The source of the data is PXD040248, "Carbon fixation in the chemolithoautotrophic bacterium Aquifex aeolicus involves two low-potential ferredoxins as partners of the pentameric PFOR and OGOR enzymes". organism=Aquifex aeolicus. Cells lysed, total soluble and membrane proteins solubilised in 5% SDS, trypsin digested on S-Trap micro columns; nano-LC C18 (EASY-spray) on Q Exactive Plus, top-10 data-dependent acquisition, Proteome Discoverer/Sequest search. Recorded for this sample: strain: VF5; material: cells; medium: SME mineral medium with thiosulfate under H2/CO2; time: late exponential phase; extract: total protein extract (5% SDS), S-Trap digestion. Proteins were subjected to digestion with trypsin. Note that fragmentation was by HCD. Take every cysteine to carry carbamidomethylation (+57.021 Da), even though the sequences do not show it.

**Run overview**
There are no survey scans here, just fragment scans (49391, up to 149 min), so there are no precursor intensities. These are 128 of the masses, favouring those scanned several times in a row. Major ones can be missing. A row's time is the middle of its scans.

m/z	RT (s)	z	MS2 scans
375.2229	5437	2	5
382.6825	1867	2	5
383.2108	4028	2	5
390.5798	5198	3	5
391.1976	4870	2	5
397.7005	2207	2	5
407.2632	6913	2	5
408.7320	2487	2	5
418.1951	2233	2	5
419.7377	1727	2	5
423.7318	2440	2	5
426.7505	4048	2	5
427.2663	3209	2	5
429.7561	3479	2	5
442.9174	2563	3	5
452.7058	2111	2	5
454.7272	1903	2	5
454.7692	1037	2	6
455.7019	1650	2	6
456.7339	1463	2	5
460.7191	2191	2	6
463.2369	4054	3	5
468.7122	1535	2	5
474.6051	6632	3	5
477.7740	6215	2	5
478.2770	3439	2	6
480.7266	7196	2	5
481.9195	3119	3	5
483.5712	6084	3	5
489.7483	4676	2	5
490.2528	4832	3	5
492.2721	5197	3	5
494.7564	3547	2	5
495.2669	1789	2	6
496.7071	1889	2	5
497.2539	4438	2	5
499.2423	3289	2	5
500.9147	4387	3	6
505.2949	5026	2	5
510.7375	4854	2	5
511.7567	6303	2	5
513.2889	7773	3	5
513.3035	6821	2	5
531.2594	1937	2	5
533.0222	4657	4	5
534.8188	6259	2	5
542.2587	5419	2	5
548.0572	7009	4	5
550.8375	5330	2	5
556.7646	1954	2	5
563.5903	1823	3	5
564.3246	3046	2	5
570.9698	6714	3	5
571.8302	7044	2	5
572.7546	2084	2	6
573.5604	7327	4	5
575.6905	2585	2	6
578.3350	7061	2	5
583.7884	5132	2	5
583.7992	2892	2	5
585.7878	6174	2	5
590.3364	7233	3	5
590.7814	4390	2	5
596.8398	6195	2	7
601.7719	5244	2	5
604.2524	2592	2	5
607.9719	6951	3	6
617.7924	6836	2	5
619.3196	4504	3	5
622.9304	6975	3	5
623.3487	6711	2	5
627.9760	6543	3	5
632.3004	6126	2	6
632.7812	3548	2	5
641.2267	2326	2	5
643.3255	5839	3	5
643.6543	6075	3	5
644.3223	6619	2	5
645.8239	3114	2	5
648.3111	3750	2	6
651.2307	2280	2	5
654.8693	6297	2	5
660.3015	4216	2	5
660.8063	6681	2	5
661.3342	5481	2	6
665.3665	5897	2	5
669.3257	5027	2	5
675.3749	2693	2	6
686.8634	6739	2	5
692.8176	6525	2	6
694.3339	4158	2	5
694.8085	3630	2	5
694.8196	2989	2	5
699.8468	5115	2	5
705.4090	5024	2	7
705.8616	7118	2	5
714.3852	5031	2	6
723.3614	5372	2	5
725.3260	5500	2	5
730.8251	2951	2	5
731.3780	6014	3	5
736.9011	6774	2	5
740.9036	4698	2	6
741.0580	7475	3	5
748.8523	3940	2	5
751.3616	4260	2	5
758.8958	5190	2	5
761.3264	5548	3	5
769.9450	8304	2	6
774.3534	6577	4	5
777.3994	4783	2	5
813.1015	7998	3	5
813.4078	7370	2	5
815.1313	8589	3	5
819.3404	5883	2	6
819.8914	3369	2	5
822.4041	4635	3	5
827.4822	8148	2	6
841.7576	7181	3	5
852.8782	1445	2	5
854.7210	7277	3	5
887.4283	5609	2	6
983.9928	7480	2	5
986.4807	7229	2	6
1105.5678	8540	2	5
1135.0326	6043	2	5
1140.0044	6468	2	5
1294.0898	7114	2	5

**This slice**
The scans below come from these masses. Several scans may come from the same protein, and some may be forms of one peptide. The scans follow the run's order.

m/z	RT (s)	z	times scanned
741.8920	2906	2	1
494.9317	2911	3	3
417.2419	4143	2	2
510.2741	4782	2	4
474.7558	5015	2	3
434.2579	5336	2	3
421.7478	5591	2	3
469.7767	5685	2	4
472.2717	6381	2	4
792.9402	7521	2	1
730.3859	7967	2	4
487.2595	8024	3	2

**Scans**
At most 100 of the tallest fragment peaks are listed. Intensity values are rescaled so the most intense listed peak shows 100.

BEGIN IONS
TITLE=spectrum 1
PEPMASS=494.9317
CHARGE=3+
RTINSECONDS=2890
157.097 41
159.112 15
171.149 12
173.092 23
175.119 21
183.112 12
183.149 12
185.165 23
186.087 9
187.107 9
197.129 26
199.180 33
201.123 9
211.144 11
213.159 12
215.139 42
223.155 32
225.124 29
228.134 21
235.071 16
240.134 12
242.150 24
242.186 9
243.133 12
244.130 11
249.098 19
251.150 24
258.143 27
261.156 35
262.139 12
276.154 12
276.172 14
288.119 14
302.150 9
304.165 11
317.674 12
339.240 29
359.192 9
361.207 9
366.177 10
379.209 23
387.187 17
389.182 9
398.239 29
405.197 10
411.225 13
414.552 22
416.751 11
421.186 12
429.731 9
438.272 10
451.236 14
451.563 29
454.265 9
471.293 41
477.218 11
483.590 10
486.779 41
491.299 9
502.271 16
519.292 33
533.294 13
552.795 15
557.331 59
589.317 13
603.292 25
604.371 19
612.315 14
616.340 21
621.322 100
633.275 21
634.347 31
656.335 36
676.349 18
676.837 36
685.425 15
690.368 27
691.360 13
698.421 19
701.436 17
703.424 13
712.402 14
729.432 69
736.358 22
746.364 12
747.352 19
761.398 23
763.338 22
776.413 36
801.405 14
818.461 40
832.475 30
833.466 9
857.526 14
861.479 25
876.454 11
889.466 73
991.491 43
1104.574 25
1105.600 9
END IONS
Best candidate: IQHIDELTKEEK (0.99)
Labelled peaks: 225.124 -> b2-NH3; 242.150 -> b2; 258.143 -> y2-H2O; 276.154 -> y2; 304.165 -> b5²⁺; 317.674 -> y5²⁺; 359.192 -> internal TKE; 366.177 -> internal HID; 379.209 -> b3; 387.187 -> y3-H2O; 405.197 -> y3; 414.552 -> y10³⁺; 429.731 -> y7-H2O²⁺; 533.294 -> y4; 552.795 -> y9²⁺; 589.317 -> b5-H2O; 612.315 -> y10-H2O²⁺; 616.340 -> y5-H2O; 621.322 -> y10²⁺; 634.347 -> y5; 676.349 -> y11-H2O²⁺; 676.837 -> y11-NH3²⁺; 736.358 -> b6; 876.454 -> y7; 991.491 -> y8; 1104.574 -> y9
Probably mixed in: KYNLPLKN/2 at m/z 495.29, with 261.156 -> y2; 471.293 -> y4; 519.292 -> b4; 698.421 -> y6; 729.432 -> b6; 857.526 -> b7; 861.479 -> y7

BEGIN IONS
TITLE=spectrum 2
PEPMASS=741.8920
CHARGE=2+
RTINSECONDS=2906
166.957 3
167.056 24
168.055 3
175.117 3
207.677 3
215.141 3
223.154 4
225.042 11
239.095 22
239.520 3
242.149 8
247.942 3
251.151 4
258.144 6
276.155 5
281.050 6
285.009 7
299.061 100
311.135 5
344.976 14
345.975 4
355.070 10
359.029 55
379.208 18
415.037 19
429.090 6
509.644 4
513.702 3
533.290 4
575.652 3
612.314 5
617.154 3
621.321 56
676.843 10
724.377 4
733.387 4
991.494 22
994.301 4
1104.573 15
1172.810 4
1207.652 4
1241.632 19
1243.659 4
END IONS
Same neutral mass as scan 1, at another charge and at about the same time. The peaks in common include that scan's b2, b3, y2, y4, y8, y9 and y10²⁺.
Best candidate: IQHIDELTKEEK (0.90)
Labelled peaks: 242.149 -> b2; 258.144 -> y2-H2O; 276.155 -> y2; 379.208 -> b3; 533.290 -> y4; 612.314 -> y10-H2O²⁺; 621.321 -> y10²⁺; 676.843 -> y11-NH3²⁺; 733.387 -> p-NH3²⁺; 991.494 -> y8; 1104.573 -> y9; 1241.632 -> y10

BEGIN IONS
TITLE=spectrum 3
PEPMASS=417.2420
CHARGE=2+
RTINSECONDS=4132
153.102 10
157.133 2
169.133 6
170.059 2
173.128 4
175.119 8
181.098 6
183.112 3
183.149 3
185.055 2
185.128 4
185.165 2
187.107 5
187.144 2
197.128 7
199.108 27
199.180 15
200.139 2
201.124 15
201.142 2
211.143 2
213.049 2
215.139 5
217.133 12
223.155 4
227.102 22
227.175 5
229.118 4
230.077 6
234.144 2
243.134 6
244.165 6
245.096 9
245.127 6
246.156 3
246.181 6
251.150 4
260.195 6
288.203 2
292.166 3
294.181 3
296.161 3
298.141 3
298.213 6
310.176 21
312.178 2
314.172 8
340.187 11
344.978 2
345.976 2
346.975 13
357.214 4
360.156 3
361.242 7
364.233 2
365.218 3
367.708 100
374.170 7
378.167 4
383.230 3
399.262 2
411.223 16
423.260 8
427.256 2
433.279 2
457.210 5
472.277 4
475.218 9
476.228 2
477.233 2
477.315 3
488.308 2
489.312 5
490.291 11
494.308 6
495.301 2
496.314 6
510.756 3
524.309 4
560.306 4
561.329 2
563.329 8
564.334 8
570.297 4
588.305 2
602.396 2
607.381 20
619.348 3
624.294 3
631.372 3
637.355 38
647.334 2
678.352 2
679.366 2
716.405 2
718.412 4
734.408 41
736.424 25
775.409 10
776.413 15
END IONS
Best candidate: PELALYK (0.90)
Labelled peaks: 199.108 -> a2; 227.102 -> b2; 292.166 -> y2-H2O; 296.161 -> internal ELA-H2O; 298.213 -> internal LAL; 310.176 -> y2; 314.172 -> internal ELA; 340.187 -> b3; 383.230 -> a4; 411.223 -> b4; 423.260 -> y3; 427.256 -> internal ELAL; 496.314 -> a5; 524.309 -> b5; 607.381 -> y5; 718.412 -> y6-H2O; 736.424 -> y6

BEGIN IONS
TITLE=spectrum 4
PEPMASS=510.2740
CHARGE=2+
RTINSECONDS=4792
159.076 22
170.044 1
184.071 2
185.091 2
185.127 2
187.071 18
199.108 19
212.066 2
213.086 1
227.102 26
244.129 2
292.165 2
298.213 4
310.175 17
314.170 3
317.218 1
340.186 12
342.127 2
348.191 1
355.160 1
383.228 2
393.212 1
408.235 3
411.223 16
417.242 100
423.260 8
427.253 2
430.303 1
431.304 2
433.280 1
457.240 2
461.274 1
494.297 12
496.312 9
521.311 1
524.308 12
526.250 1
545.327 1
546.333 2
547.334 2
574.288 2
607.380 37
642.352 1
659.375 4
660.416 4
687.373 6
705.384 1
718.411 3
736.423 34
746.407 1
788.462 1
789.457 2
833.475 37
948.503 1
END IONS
Compared with scan 3, this peptide measures about 186.06 Da heavier. Recurring here: scan 3's y2, y3, y5 and y6. Moved by the same mass: that scan's b3 to 526.250 (b5 here).
Best candidate: ADPELALYK (0.99)
Labelled peaks: 159.076 -> a2; 185.091 -> internal DP-CO; 185.127 -> internal LA; 187.071 -> b2; 199.108 -> internal PE-CO; 213.086 -> internal DP; 227.102 -> internal PE; 292.165 -> y2-H2O; 298.213 -> internal LAL; 310.175 -> y2; 314.170 -> internal ELA; 340.186 -> internal PEL; 342.127 -> internal DPE; 348.191 -> internal ALY; 408.235 -> y7-H2O²⁺; 411.223 -> internal PELA; 417.242 -> y7²⁺; 423.260 -> y3; 427.253 -> internal ELAL; 461.274 -> internal LALY; 494.297 -> y4; 524.308 -> internal PELAL; 526.250 -> b5; 607.380 -> y5; 687.373 -> internal PELALY; 718.411 -> y6-H2O; 736.423 -> y6; 833.475 -> y7; 948.503 -> y8

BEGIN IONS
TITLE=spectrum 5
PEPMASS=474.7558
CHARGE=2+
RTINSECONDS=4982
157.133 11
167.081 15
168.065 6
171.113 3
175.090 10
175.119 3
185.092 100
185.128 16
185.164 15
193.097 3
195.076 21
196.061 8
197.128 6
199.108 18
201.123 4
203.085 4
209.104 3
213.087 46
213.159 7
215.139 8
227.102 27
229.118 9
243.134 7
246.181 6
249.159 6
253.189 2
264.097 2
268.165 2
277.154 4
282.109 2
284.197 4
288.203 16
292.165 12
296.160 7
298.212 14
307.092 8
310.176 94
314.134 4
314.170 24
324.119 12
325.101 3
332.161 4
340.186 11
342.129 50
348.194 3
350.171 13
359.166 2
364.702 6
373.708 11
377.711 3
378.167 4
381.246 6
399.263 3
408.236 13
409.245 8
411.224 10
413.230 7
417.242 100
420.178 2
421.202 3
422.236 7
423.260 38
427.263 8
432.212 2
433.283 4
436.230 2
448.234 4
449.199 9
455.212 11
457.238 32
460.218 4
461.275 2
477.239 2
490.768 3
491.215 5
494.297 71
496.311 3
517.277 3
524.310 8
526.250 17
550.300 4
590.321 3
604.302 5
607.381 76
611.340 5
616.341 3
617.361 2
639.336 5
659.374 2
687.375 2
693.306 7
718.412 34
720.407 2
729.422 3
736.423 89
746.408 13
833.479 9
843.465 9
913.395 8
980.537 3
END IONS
Against scan 4, this peptide measures about 71.04 Da lighter. The peaks in common include scan 4's y2, y3, y4, y5, y6, y7 and y7²⁺. Moved by the same mass: scan 4's b5 to 455.212 (b4 here).
Best candidate: DPELALYK (0.99)
Labelled peaks: 157.133 -> internal LA-CO; 185.092 -> a2; 185.128 -> internal LA; 195.076 -> b2-H2O; 199.108 -> internal PE-CO; 213.087 -> b2; 215.139 -> internal EL-CO; 227.102 -> internal PE; 243.134 -> internal EL; 249.159 -> internal LY-CO; 277.154 -> internal LY; 292.165 -> y2-H2O; 296.160 -> internal ELA-H2O; 298.212 -> internal LAL; 310.176 -> y2; 314.134 -> a3; 314.170 -> internal ELA; 324.119 -> b3-H2O; 340.186 -> internal PEL; 342.129 -> b3; 348.194 -> internal ALY; 408.236 -> y7-H2O²⁺; 411.224 -> internal PELA; 417.242 -> y7²⁺; 423.260 -> y3; 455.212 -> b4; 461.275 -> internal LALY; 494.297 -> y4; 524.310 -> internal PELAL; 526.250 -> b5; 607.381 -> y5; 611.340 -> a6; 639.336 -> b6; 687.375 -> internal PELALY; 718.412 -> y6-H2O; 736.423 -> y6; 833.479 -> y7

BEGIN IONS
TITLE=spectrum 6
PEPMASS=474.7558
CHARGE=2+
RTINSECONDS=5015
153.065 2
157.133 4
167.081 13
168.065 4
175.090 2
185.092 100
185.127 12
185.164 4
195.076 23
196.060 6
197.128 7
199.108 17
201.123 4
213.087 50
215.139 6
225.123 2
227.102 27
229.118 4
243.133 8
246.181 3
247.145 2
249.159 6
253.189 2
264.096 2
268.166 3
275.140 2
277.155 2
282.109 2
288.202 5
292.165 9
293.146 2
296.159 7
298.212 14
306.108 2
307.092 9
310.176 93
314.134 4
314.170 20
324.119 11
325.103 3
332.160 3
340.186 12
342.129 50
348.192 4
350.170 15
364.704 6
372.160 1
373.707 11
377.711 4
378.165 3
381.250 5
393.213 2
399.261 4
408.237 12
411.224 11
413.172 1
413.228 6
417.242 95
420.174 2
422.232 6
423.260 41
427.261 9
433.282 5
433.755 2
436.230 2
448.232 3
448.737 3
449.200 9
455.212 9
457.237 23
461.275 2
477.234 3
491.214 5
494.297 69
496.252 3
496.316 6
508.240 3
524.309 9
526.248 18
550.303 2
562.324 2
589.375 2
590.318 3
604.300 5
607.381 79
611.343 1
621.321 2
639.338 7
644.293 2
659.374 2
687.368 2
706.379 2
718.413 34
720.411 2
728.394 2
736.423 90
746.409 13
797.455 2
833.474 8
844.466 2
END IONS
Same precursor as scan 5. Recurring here: that scan's b6, y2, y3, y4, y5, y6, y7 and y7²⁺.
Best candidate: DPELALYK (0.99)
Labelled peaks: 157.133 -> internal LA-CO; 185.092 -> a2; 185.127 -> internal LA; 195.076 -> b2-H2O; 199.108 -> internal PE-CO; 213.087 -> b2; 215.139 -> internal EL-CO; 225.123 -> internal EL-H2O; 227.102 -> internal PE; 243.133 -> internal EL; 249.159 -> internal LY-CO; 277.155 -> internal LY; 292.165 -> y2-H2O; 293.146 -> y2-NH3; 296.159 -> internal ELA-H2O; 298.212 -> internal LAL; 310.176 -> y2; 314.134 -> a3; 314.170 -> internal ELA; 324.119 -> b3-H2O; 340.186 -> internal PEL; 342.129 -> b3; 348.192 -> internal ALY; 408.237 -> y7-H2O²⁺; 411.224 -> internal PELA; 417.242 -> y7²⁺; 423.260 -> y3; 455.212 -> b4; 461.275 -> internal LALY; 494.297 -> y4; 508.240 -> b5-H2O; 524.309 -> internal PELAL; 526.248 -> b5; 607.381 -> y5; 611.343 -> a6; 621.321 -> b6-H2O; 639.338 -> b6; 687.368 -> internal PELALY; 718.413 -> y6-H2O; 736.423 -> y6; 833.474 -> y7

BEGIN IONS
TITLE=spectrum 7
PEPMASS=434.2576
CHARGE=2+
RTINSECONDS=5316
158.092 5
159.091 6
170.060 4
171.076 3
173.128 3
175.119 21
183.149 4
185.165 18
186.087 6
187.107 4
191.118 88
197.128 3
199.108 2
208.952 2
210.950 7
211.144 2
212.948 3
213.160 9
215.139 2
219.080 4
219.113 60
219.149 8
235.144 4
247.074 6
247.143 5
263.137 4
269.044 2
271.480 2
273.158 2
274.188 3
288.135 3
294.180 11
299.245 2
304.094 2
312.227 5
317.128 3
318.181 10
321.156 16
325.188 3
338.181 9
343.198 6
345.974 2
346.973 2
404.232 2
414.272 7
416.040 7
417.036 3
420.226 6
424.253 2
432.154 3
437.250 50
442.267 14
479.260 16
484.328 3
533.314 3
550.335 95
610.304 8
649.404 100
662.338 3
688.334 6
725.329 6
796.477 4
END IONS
Best candidate: AFVIVYR (0.99)
Labelled peaks: 158.092 -> y1-NH3; 175.119 -> y1; 185.165 -> internal VI-CO; 191.118 -> a2; 213.160 -> internal VI; 219.113 -> b2; 219.149 -> internal FV-CO; 235.144 -> internal VY-CO; 247.143 -> internal FV; 263.137 -> internal VY; 312.227 -> internal VIV; 318.181 -> b3; 321.156 -> y2-NH3; 338.181 -> y2; 420.226 -> y3-NH3; 437.250 -> y3; 550.335 -> y4; 649.404 -> y5; 796.477 -> y6

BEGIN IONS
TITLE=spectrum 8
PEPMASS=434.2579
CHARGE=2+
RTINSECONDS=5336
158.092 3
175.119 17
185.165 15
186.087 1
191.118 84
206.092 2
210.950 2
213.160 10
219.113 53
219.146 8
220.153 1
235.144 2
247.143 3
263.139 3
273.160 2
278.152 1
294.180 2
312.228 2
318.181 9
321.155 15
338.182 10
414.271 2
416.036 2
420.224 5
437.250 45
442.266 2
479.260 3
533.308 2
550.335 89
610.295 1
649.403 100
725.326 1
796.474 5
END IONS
Same precursor as scan 7 and at about the same time. The peaks in common include scan 7's b2, b3, y1, y2, y3, y4, y5 and y6.
Best candidate: AFVIVYR (0.99)
Labelled peaks: 158.092 -> y1-NH3; 175.119 -> y1; 185.165 -> internal VI-CO; 191.118 -> a2; 213.160 -> internal VI; 219.113 -> b2; 235.144 -> internal VY-CO; 247.143 -> internal FV; 263.139 -> internal VY; 312.228 -> internal VIV; 318.181 -> b3; 321.155 -> y2-NH3; 338.182 -> y2; 420.224 -> y3-NH3; 437.250 -> y3; 533.308 -> y4-NH3; 550.335 -> y4; 649.403 -> y5; 796.474 -> y6

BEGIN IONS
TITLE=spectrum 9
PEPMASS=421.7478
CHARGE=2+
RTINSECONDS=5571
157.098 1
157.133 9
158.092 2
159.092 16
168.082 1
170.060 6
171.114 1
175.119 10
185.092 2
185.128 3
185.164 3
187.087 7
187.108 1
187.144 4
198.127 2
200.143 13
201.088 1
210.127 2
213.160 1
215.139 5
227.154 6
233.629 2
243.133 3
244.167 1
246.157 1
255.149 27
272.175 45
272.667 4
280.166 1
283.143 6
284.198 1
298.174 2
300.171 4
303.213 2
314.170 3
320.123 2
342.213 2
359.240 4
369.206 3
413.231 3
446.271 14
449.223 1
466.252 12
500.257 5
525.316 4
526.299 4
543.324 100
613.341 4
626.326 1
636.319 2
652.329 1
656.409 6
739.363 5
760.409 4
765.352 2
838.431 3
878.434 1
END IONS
Best candidate: WLPSLAR (0.99)
Labelled peaks: 157.098 -> internal PS-CO; 157.133 -> internal LA-CO; 158.092 -> y1-NH3; 159.092 -> Imm-W; 175.119 -> y1; 185.092 -> internal PS; 185.128 -> internal LA; 246.157 -> y2; 272.175 -> a2; 280.166 -> internal LPS-H2O; 298.174 -> internal LPS; 300.171 -> b2; 342.213 -> y3-NH3; 359.240 -> y3; 413.231 -> p-NH3²⁺; 446.271 -> y4; 525.316 -> y5-H2O; 526.299 -> y5-NH3; 543.324 -> y5; 656.409 -> y6

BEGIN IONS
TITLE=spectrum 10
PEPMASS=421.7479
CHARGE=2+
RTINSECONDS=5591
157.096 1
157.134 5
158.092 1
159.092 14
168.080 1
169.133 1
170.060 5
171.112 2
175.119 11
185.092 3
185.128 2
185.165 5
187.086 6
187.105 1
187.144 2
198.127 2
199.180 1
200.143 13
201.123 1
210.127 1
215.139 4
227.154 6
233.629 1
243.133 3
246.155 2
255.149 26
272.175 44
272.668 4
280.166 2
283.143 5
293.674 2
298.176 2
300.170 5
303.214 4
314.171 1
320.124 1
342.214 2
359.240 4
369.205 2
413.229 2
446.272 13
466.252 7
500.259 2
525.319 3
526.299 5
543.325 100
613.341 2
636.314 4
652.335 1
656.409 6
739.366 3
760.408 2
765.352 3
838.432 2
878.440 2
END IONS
Same precursor as scan 9 and at about the same time. The peaks in common include that scan's b2, y1, y2, y3, y4, y5 and y6.
Best candidate: WLPSLAR (0.99)
Labelled peaks: 157.096 -> internal PS-CO; 157.134 -> internal LA-CO; 158.092 -> y1-NH3; 159.092 -> Imm-W; 175.119 -> y1; 185.092 -> internal PS; 185.128 -> internal LA; 201.123 -> internal SL; 246.155 -> y2; 272.175 -> a2; 280.166 -> internal LPS-H2O; 298.176 -> internal LPS; 300.170 -> b2; 342.214 -> y3-NH3; 359.240 -> y3; 446.272 -> y4; 525.319 -> y5-H2O; 526.299 -> y5-NH3; 543.325 -> y5; 656.409 -> y6

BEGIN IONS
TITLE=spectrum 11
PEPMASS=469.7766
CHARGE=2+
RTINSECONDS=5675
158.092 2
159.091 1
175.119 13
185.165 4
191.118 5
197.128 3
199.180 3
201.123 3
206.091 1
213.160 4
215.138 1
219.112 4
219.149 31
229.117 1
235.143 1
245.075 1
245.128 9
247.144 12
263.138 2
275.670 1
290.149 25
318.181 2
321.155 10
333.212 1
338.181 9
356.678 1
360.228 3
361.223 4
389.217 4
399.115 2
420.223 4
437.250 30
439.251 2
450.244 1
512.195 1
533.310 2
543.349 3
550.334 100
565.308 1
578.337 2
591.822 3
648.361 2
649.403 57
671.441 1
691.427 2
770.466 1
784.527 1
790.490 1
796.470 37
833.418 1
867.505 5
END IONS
Against scan 8, the neutral mass is about 71.04 Da heavier. Recurring here: that scan's y1, y2, y3, y4, y5 and y6. Shifted by that mass: scan 8's b2 to 290.149 (b3 here), b3 to 389.217 (b4 here).
Best candidate: AAFVIVYR (0.99)
Labelled peaks: 158.092 -> y1-NH3; 175.119 -> y1; 185.165 -> internal VI-CO; 191.118 -> internal AF-CO; 213.160 -> internal VI; 219.112 -> internal AF; 219.149 -> internal FV-CO; 235.143 -> internal VY-CO; 247.144 -> internal FV; 263.138 -> internal VY; 275.670 -> y4²⁺; 290.149 -> b3; 318.181 -> internal AFV; 321.155 -> y2-NH3; 338.181 -> y2; 360.228 -> internal FVI; 361.223 -> a4; 389.217 -> b4; 420.223 -> y3-NH3; 437.250 -> y3; 533.310 -> y4-NH3; 550.334 -> y4; 649.403 -> y5; 796.470 -> y6; 867.505 -> y7

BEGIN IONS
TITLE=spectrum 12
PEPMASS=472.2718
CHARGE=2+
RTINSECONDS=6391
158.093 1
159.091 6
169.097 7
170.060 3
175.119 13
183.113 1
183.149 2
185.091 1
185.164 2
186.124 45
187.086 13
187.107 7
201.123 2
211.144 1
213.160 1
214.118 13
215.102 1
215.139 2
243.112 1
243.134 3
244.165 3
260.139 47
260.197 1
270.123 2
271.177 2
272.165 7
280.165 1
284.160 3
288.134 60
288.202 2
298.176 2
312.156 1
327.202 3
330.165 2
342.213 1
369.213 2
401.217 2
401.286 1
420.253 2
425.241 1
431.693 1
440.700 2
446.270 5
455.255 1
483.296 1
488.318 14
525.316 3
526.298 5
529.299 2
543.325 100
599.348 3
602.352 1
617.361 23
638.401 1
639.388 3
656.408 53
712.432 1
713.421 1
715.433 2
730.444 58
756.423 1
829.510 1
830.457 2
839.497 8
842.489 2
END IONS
Against scan 10, the neutral mass is about 101.05 Da heavier. Recurring here: scan 10's y1, y4, y5 and y6. Moved by the same mass: scan 10's b2 to 401.217 (b3 here).
Best candidate: TWLPSLAR (0.95)
Labelled peaks: 158.093 -> y1-NH3; 159.091 -> Imm-W; 175.119 -> y1; 183.113 -> internal SL-H2O; 183.149 -> internal LP-CO; 185.091 -> internal PS; 201.123 -> internal SL; 211.144 -> internal LP; 260.139 -> a2; 270.123 -> b2-H2O; 272.165 -> y5²⁺; 280.165 -> internal LPS-H2O; 288.134 -> b2; 298.176 -> internal LPS; 342.213 -> y3-NH3; 369.213 -> internal PSLA; 401.217 -> b3; 446.270 -> y4; 525.316 -> y5-H2O; 526.298 -> y5-NH3; 543.325 -> y5; 638.401 -> y6-H2O; 639.388 -> y6-NH3; 656.408 -> y6; 842.489 -> y7

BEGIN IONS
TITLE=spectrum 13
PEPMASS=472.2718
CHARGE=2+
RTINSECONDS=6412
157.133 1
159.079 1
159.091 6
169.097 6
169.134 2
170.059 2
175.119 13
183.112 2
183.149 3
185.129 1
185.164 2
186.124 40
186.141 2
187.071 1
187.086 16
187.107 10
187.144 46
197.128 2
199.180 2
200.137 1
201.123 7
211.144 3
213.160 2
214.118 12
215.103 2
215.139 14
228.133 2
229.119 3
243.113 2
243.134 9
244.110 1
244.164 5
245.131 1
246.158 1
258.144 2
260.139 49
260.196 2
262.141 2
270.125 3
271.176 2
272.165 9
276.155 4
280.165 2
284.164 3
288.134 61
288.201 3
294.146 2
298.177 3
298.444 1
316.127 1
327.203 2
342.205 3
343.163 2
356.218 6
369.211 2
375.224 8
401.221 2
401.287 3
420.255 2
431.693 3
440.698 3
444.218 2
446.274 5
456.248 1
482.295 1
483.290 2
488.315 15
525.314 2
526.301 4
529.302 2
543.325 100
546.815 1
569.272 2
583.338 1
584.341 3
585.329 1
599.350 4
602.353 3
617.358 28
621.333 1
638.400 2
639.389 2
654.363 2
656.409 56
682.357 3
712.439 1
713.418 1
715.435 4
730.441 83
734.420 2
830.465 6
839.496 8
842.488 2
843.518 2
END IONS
The same precursor as scan 12 and at about the same time. The peaks in common include scan 12's b2, b3, y1, y4, y5, y5²⁺, y6 and y7.
Best candidate: TWLPSLAR (0.99)
Labelled peaks: 157.133 -> internal LA-CO; 159.091 -> Imm-W; 175.119 -> y1; 183.112 -> internal SL-H2O; 183.149 -> internal LP-CO; 185.129 -> internal LA; 201.123 -> internal SL; 211.144 -> internal LP; 246.158 -> y2; 260.139 -> a2; 270.125 -> b2-H2O; 272.165 -> y5²⁺; 280.165 -> internal LPS-H2O; 288.134 -> b2; 298.177 -> internal LPS; 369.211 -> internal PSLA; 401.221 -> b3; 446.274 -> y4; 525.314 -> y5-H2O; 526.301 -> y5-NH3; 543.325 -> y5; 638.400 -> y6-H2O; 639.389 -> y6-NH3; 656.409 -> y6; 842.488 -> y7

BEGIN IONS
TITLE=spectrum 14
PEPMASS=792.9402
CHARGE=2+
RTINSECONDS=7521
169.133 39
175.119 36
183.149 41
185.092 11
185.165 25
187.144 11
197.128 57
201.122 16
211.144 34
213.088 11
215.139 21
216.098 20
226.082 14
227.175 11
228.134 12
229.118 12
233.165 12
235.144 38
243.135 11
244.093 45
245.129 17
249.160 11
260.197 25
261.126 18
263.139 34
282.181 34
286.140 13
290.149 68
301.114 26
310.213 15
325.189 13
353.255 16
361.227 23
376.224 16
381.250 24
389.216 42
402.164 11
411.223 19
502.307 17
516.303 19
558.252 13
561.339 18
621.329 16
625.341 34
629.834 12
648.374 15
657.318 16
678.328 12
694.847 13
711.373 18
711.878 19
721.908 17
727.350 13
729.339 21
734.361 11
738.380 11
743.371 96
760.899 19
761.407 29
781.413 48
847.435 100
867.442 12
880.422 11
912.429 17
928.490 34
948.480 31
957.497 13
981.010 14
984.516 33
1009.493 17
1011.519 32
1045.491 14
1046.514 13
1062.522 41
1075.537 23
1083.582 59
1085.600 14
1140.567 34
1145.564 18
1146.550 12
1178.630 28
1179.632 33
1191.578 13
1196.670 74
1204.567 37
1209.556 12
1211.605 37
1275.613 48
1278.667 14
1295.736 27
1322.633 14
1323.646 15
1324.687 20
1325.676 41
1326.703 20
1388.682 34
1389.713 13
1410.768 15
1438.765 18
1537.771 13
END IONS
Compared with scan 11, this peptide measures about 646.33 Da heavier. The peaks in common include scan 11's b3 and b4. Moved by the same mass: scan 11's y2 to 984.516 (y7 here), y3 to 1083.582 (y8 here), y4 to 1196.670 (y9 here), y5 to 1295.736 (y10 here).
Best candidate: AAFVIVYREEFLK (0.99)
Labelled peaks: 260.197 -> y2; 290.149 -> b3; 376.224 -> internal IVY; 389.216 -> b4; 411.223 -> y6²⁺; 502.307 -> b5; 648.374 -> y10²⁺; 711.373 -> b12-NH3²⁺; 711.878 -> b12-NH3²⁺ 13C; 721.908 -> y11²⁺; 984.516 -> y7; 1083.582 -> y8; 1178.630 -> b10; 1179.632 -> y9-NH3; 1196.670 -> y9; 1295.736 -> y10; 1325.676 -> b11; 1438.765 -> b12

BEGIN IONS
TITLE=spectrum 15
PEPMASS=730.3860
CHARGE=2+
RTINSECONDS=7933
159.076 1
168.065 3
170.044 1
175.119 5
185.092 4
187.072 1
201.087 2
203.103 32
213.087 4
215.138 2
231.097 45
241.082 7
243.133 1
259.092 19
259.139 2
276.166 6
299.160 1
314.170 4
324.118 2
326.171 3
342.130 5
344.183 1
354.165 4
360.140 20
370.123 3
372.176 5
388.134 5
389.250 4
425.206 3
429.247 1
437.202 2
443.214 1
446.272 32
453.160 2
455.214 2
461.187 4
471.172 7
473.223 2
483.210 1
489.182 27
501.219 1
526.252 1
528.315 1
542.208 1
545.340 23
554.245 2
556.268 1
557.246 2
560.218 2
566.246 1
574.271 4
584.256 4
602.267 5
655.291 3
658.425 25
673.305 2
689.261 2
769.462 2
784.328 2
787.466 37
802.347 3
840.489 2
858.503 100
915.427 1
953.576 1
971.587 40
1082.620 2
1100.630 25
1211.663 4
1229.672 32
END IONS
Best candidate: TEEEIAELVGLTR (0.99)
Labelled peaks: 175.119 -> y1; 201.087 -> internal AE; 203.103 -> a2; 213.087 -> b2-H2O; 215.138 -> internal LT; 231.097 -> b2; 241.082 -> internal EE-H2O; 243.133 -> internal EI; 259.092 -> internal EE; 259.139 -> y2-NH3; 276.166 -> y2; 314.170 -> internal EIA; 342.130 -> b3-H2O; 354.165 -> internal EEI-H2O; 360.140 -> b3; 370.123 -> internal EEE-H2O; 372.176 -> internal EEI; 388.134 -> internal EEE; 389.250 -> y3; 429.247 -> y4-NH3; 443.214 -> internal EEIA; 446.272 -> y4; 461.187 -> a4; 471.172 -> b4-H2O; 489.182 -> b4; 501.219 -> internal EEEI; 528.315 -> y5-NH3; 545.340 -> y5; 574.271 -> a5; 584.256 -> b5-H2O; 602.267 -> b5; 655.291 -> b6-H2O; 658.425 -> y6; 673.305 -> b6; 769.462 -> y7-H2O; 787.466 -> y7; 802.347 -> b7; 840.489 -> y8-H2O; 858.503 -> y8; 915.427 -> b8; 953.576 -> y9-H2O; 971.587 -> y9; 1082.620 -> y10-H2O; 1100.630 -> y10; 1211.663 -> y11-H2O; 1229.672 -> y11

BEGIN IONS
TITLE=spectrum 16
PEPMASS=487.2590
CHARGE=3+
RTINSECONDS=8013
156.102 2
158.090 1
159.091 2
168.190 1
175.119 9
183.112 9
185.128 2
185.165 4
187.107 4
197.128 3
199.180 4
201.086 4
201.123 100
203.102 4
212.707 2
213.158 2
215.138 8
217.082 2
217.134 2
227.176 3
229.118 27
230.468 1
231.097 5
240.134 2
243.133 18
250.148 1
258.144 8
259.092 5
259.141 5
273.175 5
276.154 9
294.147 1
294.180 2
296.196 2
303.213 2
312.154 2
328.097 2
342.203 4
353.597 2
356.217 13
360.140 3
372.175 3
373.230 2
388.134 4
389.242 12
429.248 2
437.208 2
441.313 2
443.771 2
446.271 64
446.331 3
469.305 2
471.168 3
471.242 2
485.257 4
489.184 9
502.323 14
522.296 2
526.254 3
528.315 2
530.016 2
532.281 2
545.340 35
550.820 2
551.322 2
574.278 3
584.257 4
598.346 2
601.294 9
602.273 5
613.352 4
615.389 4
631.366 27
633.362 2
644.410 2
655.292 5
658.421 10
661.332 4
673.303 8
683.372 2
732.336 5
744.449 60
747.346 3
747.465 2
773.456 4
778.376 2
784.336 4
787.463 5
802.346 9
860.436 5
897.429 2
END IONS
The same neutral mass as scan 15, in a different charge state. Shared peaks include that scan's b5, b6, b7, y1, y4, y5, y6 and y7.
Best candidate: TEEEIAELVGLTR (0.99)
Labelled peaks: 158.090 -> y1-NH3; 175.119 -> y1; 203.102 -> a2; 231.097 -> b2; 259.141 -> y2-NH3; 273.175 -> y5²⁺; 342.203 -> internal ELV; 360.140 -> b3; 372.175 -> internal EEI; 388.134 -> internal EEE; 429.248 -> y4-NH3; 446.271 -> y4; 471.168 -> b4-H2O; 489.184 -> b4; 528.315 -> y5-NH3; 545.340 -> y5; 550.820 -> y10²⁺; 551.322 -> y10²⁺ 13C; 584.257 -> b5-H2O; 602.273 -> b5; 655.292 -> b6-H2O; 658.421 -> y6; 673.303 -> b6; 784.336 -> b7-H2O; 787.463 -> y7; 802.346 -> b7; 897.429 -> b8-H2O

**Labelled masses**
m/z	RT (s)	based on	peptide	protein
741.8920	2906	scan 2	IQHIDELTKEEK	Bacterio-opsin activator (O67839)
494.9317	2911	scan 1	IQHIDELTKEEK	Bacterio-opsin activator (O67839)
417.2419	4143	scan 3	PELALYK	Bacterio-opsin activator (O67839)
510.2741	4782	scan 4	ADPELALYK	Bacterio-opsin activator (O67839)
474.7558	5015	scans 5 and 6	DPELALYK	Bacterio-opsin activator (O67839)
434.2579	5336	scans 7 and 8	AFVIVYR	Bacterio-opsin activator (O67839)
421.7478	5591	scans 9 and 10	WLPSLAR	Bacterio-opsin activator (O67839)
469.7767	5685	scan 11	AAFVIVYR	Bacterio-opsin activator (O67839)
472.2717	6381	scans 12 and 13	TWLPSLAR	Bacterio-opsin activator (O67839)
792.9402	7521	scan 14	AAFVIVYREEFLK	Bacterio-opsin activator (O67839)
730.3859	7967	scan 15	TEEEIAELVGLTR	Bacterio-opsin activator (O67839)
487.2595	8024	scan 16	TEEEIAELVGLTR	Bacterio-opsin activator (O67839)

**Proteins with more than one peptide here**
- Scans 1, 2, 3, 4, 5, 6, 7, 8, 9, 10, 11, 12, 13, 14, 15 and 16: 10 peptides of Bacterio-opsin activator (aq_2056, O67839). These scans cover residues 40-73 and 82-102 of its 211 residues.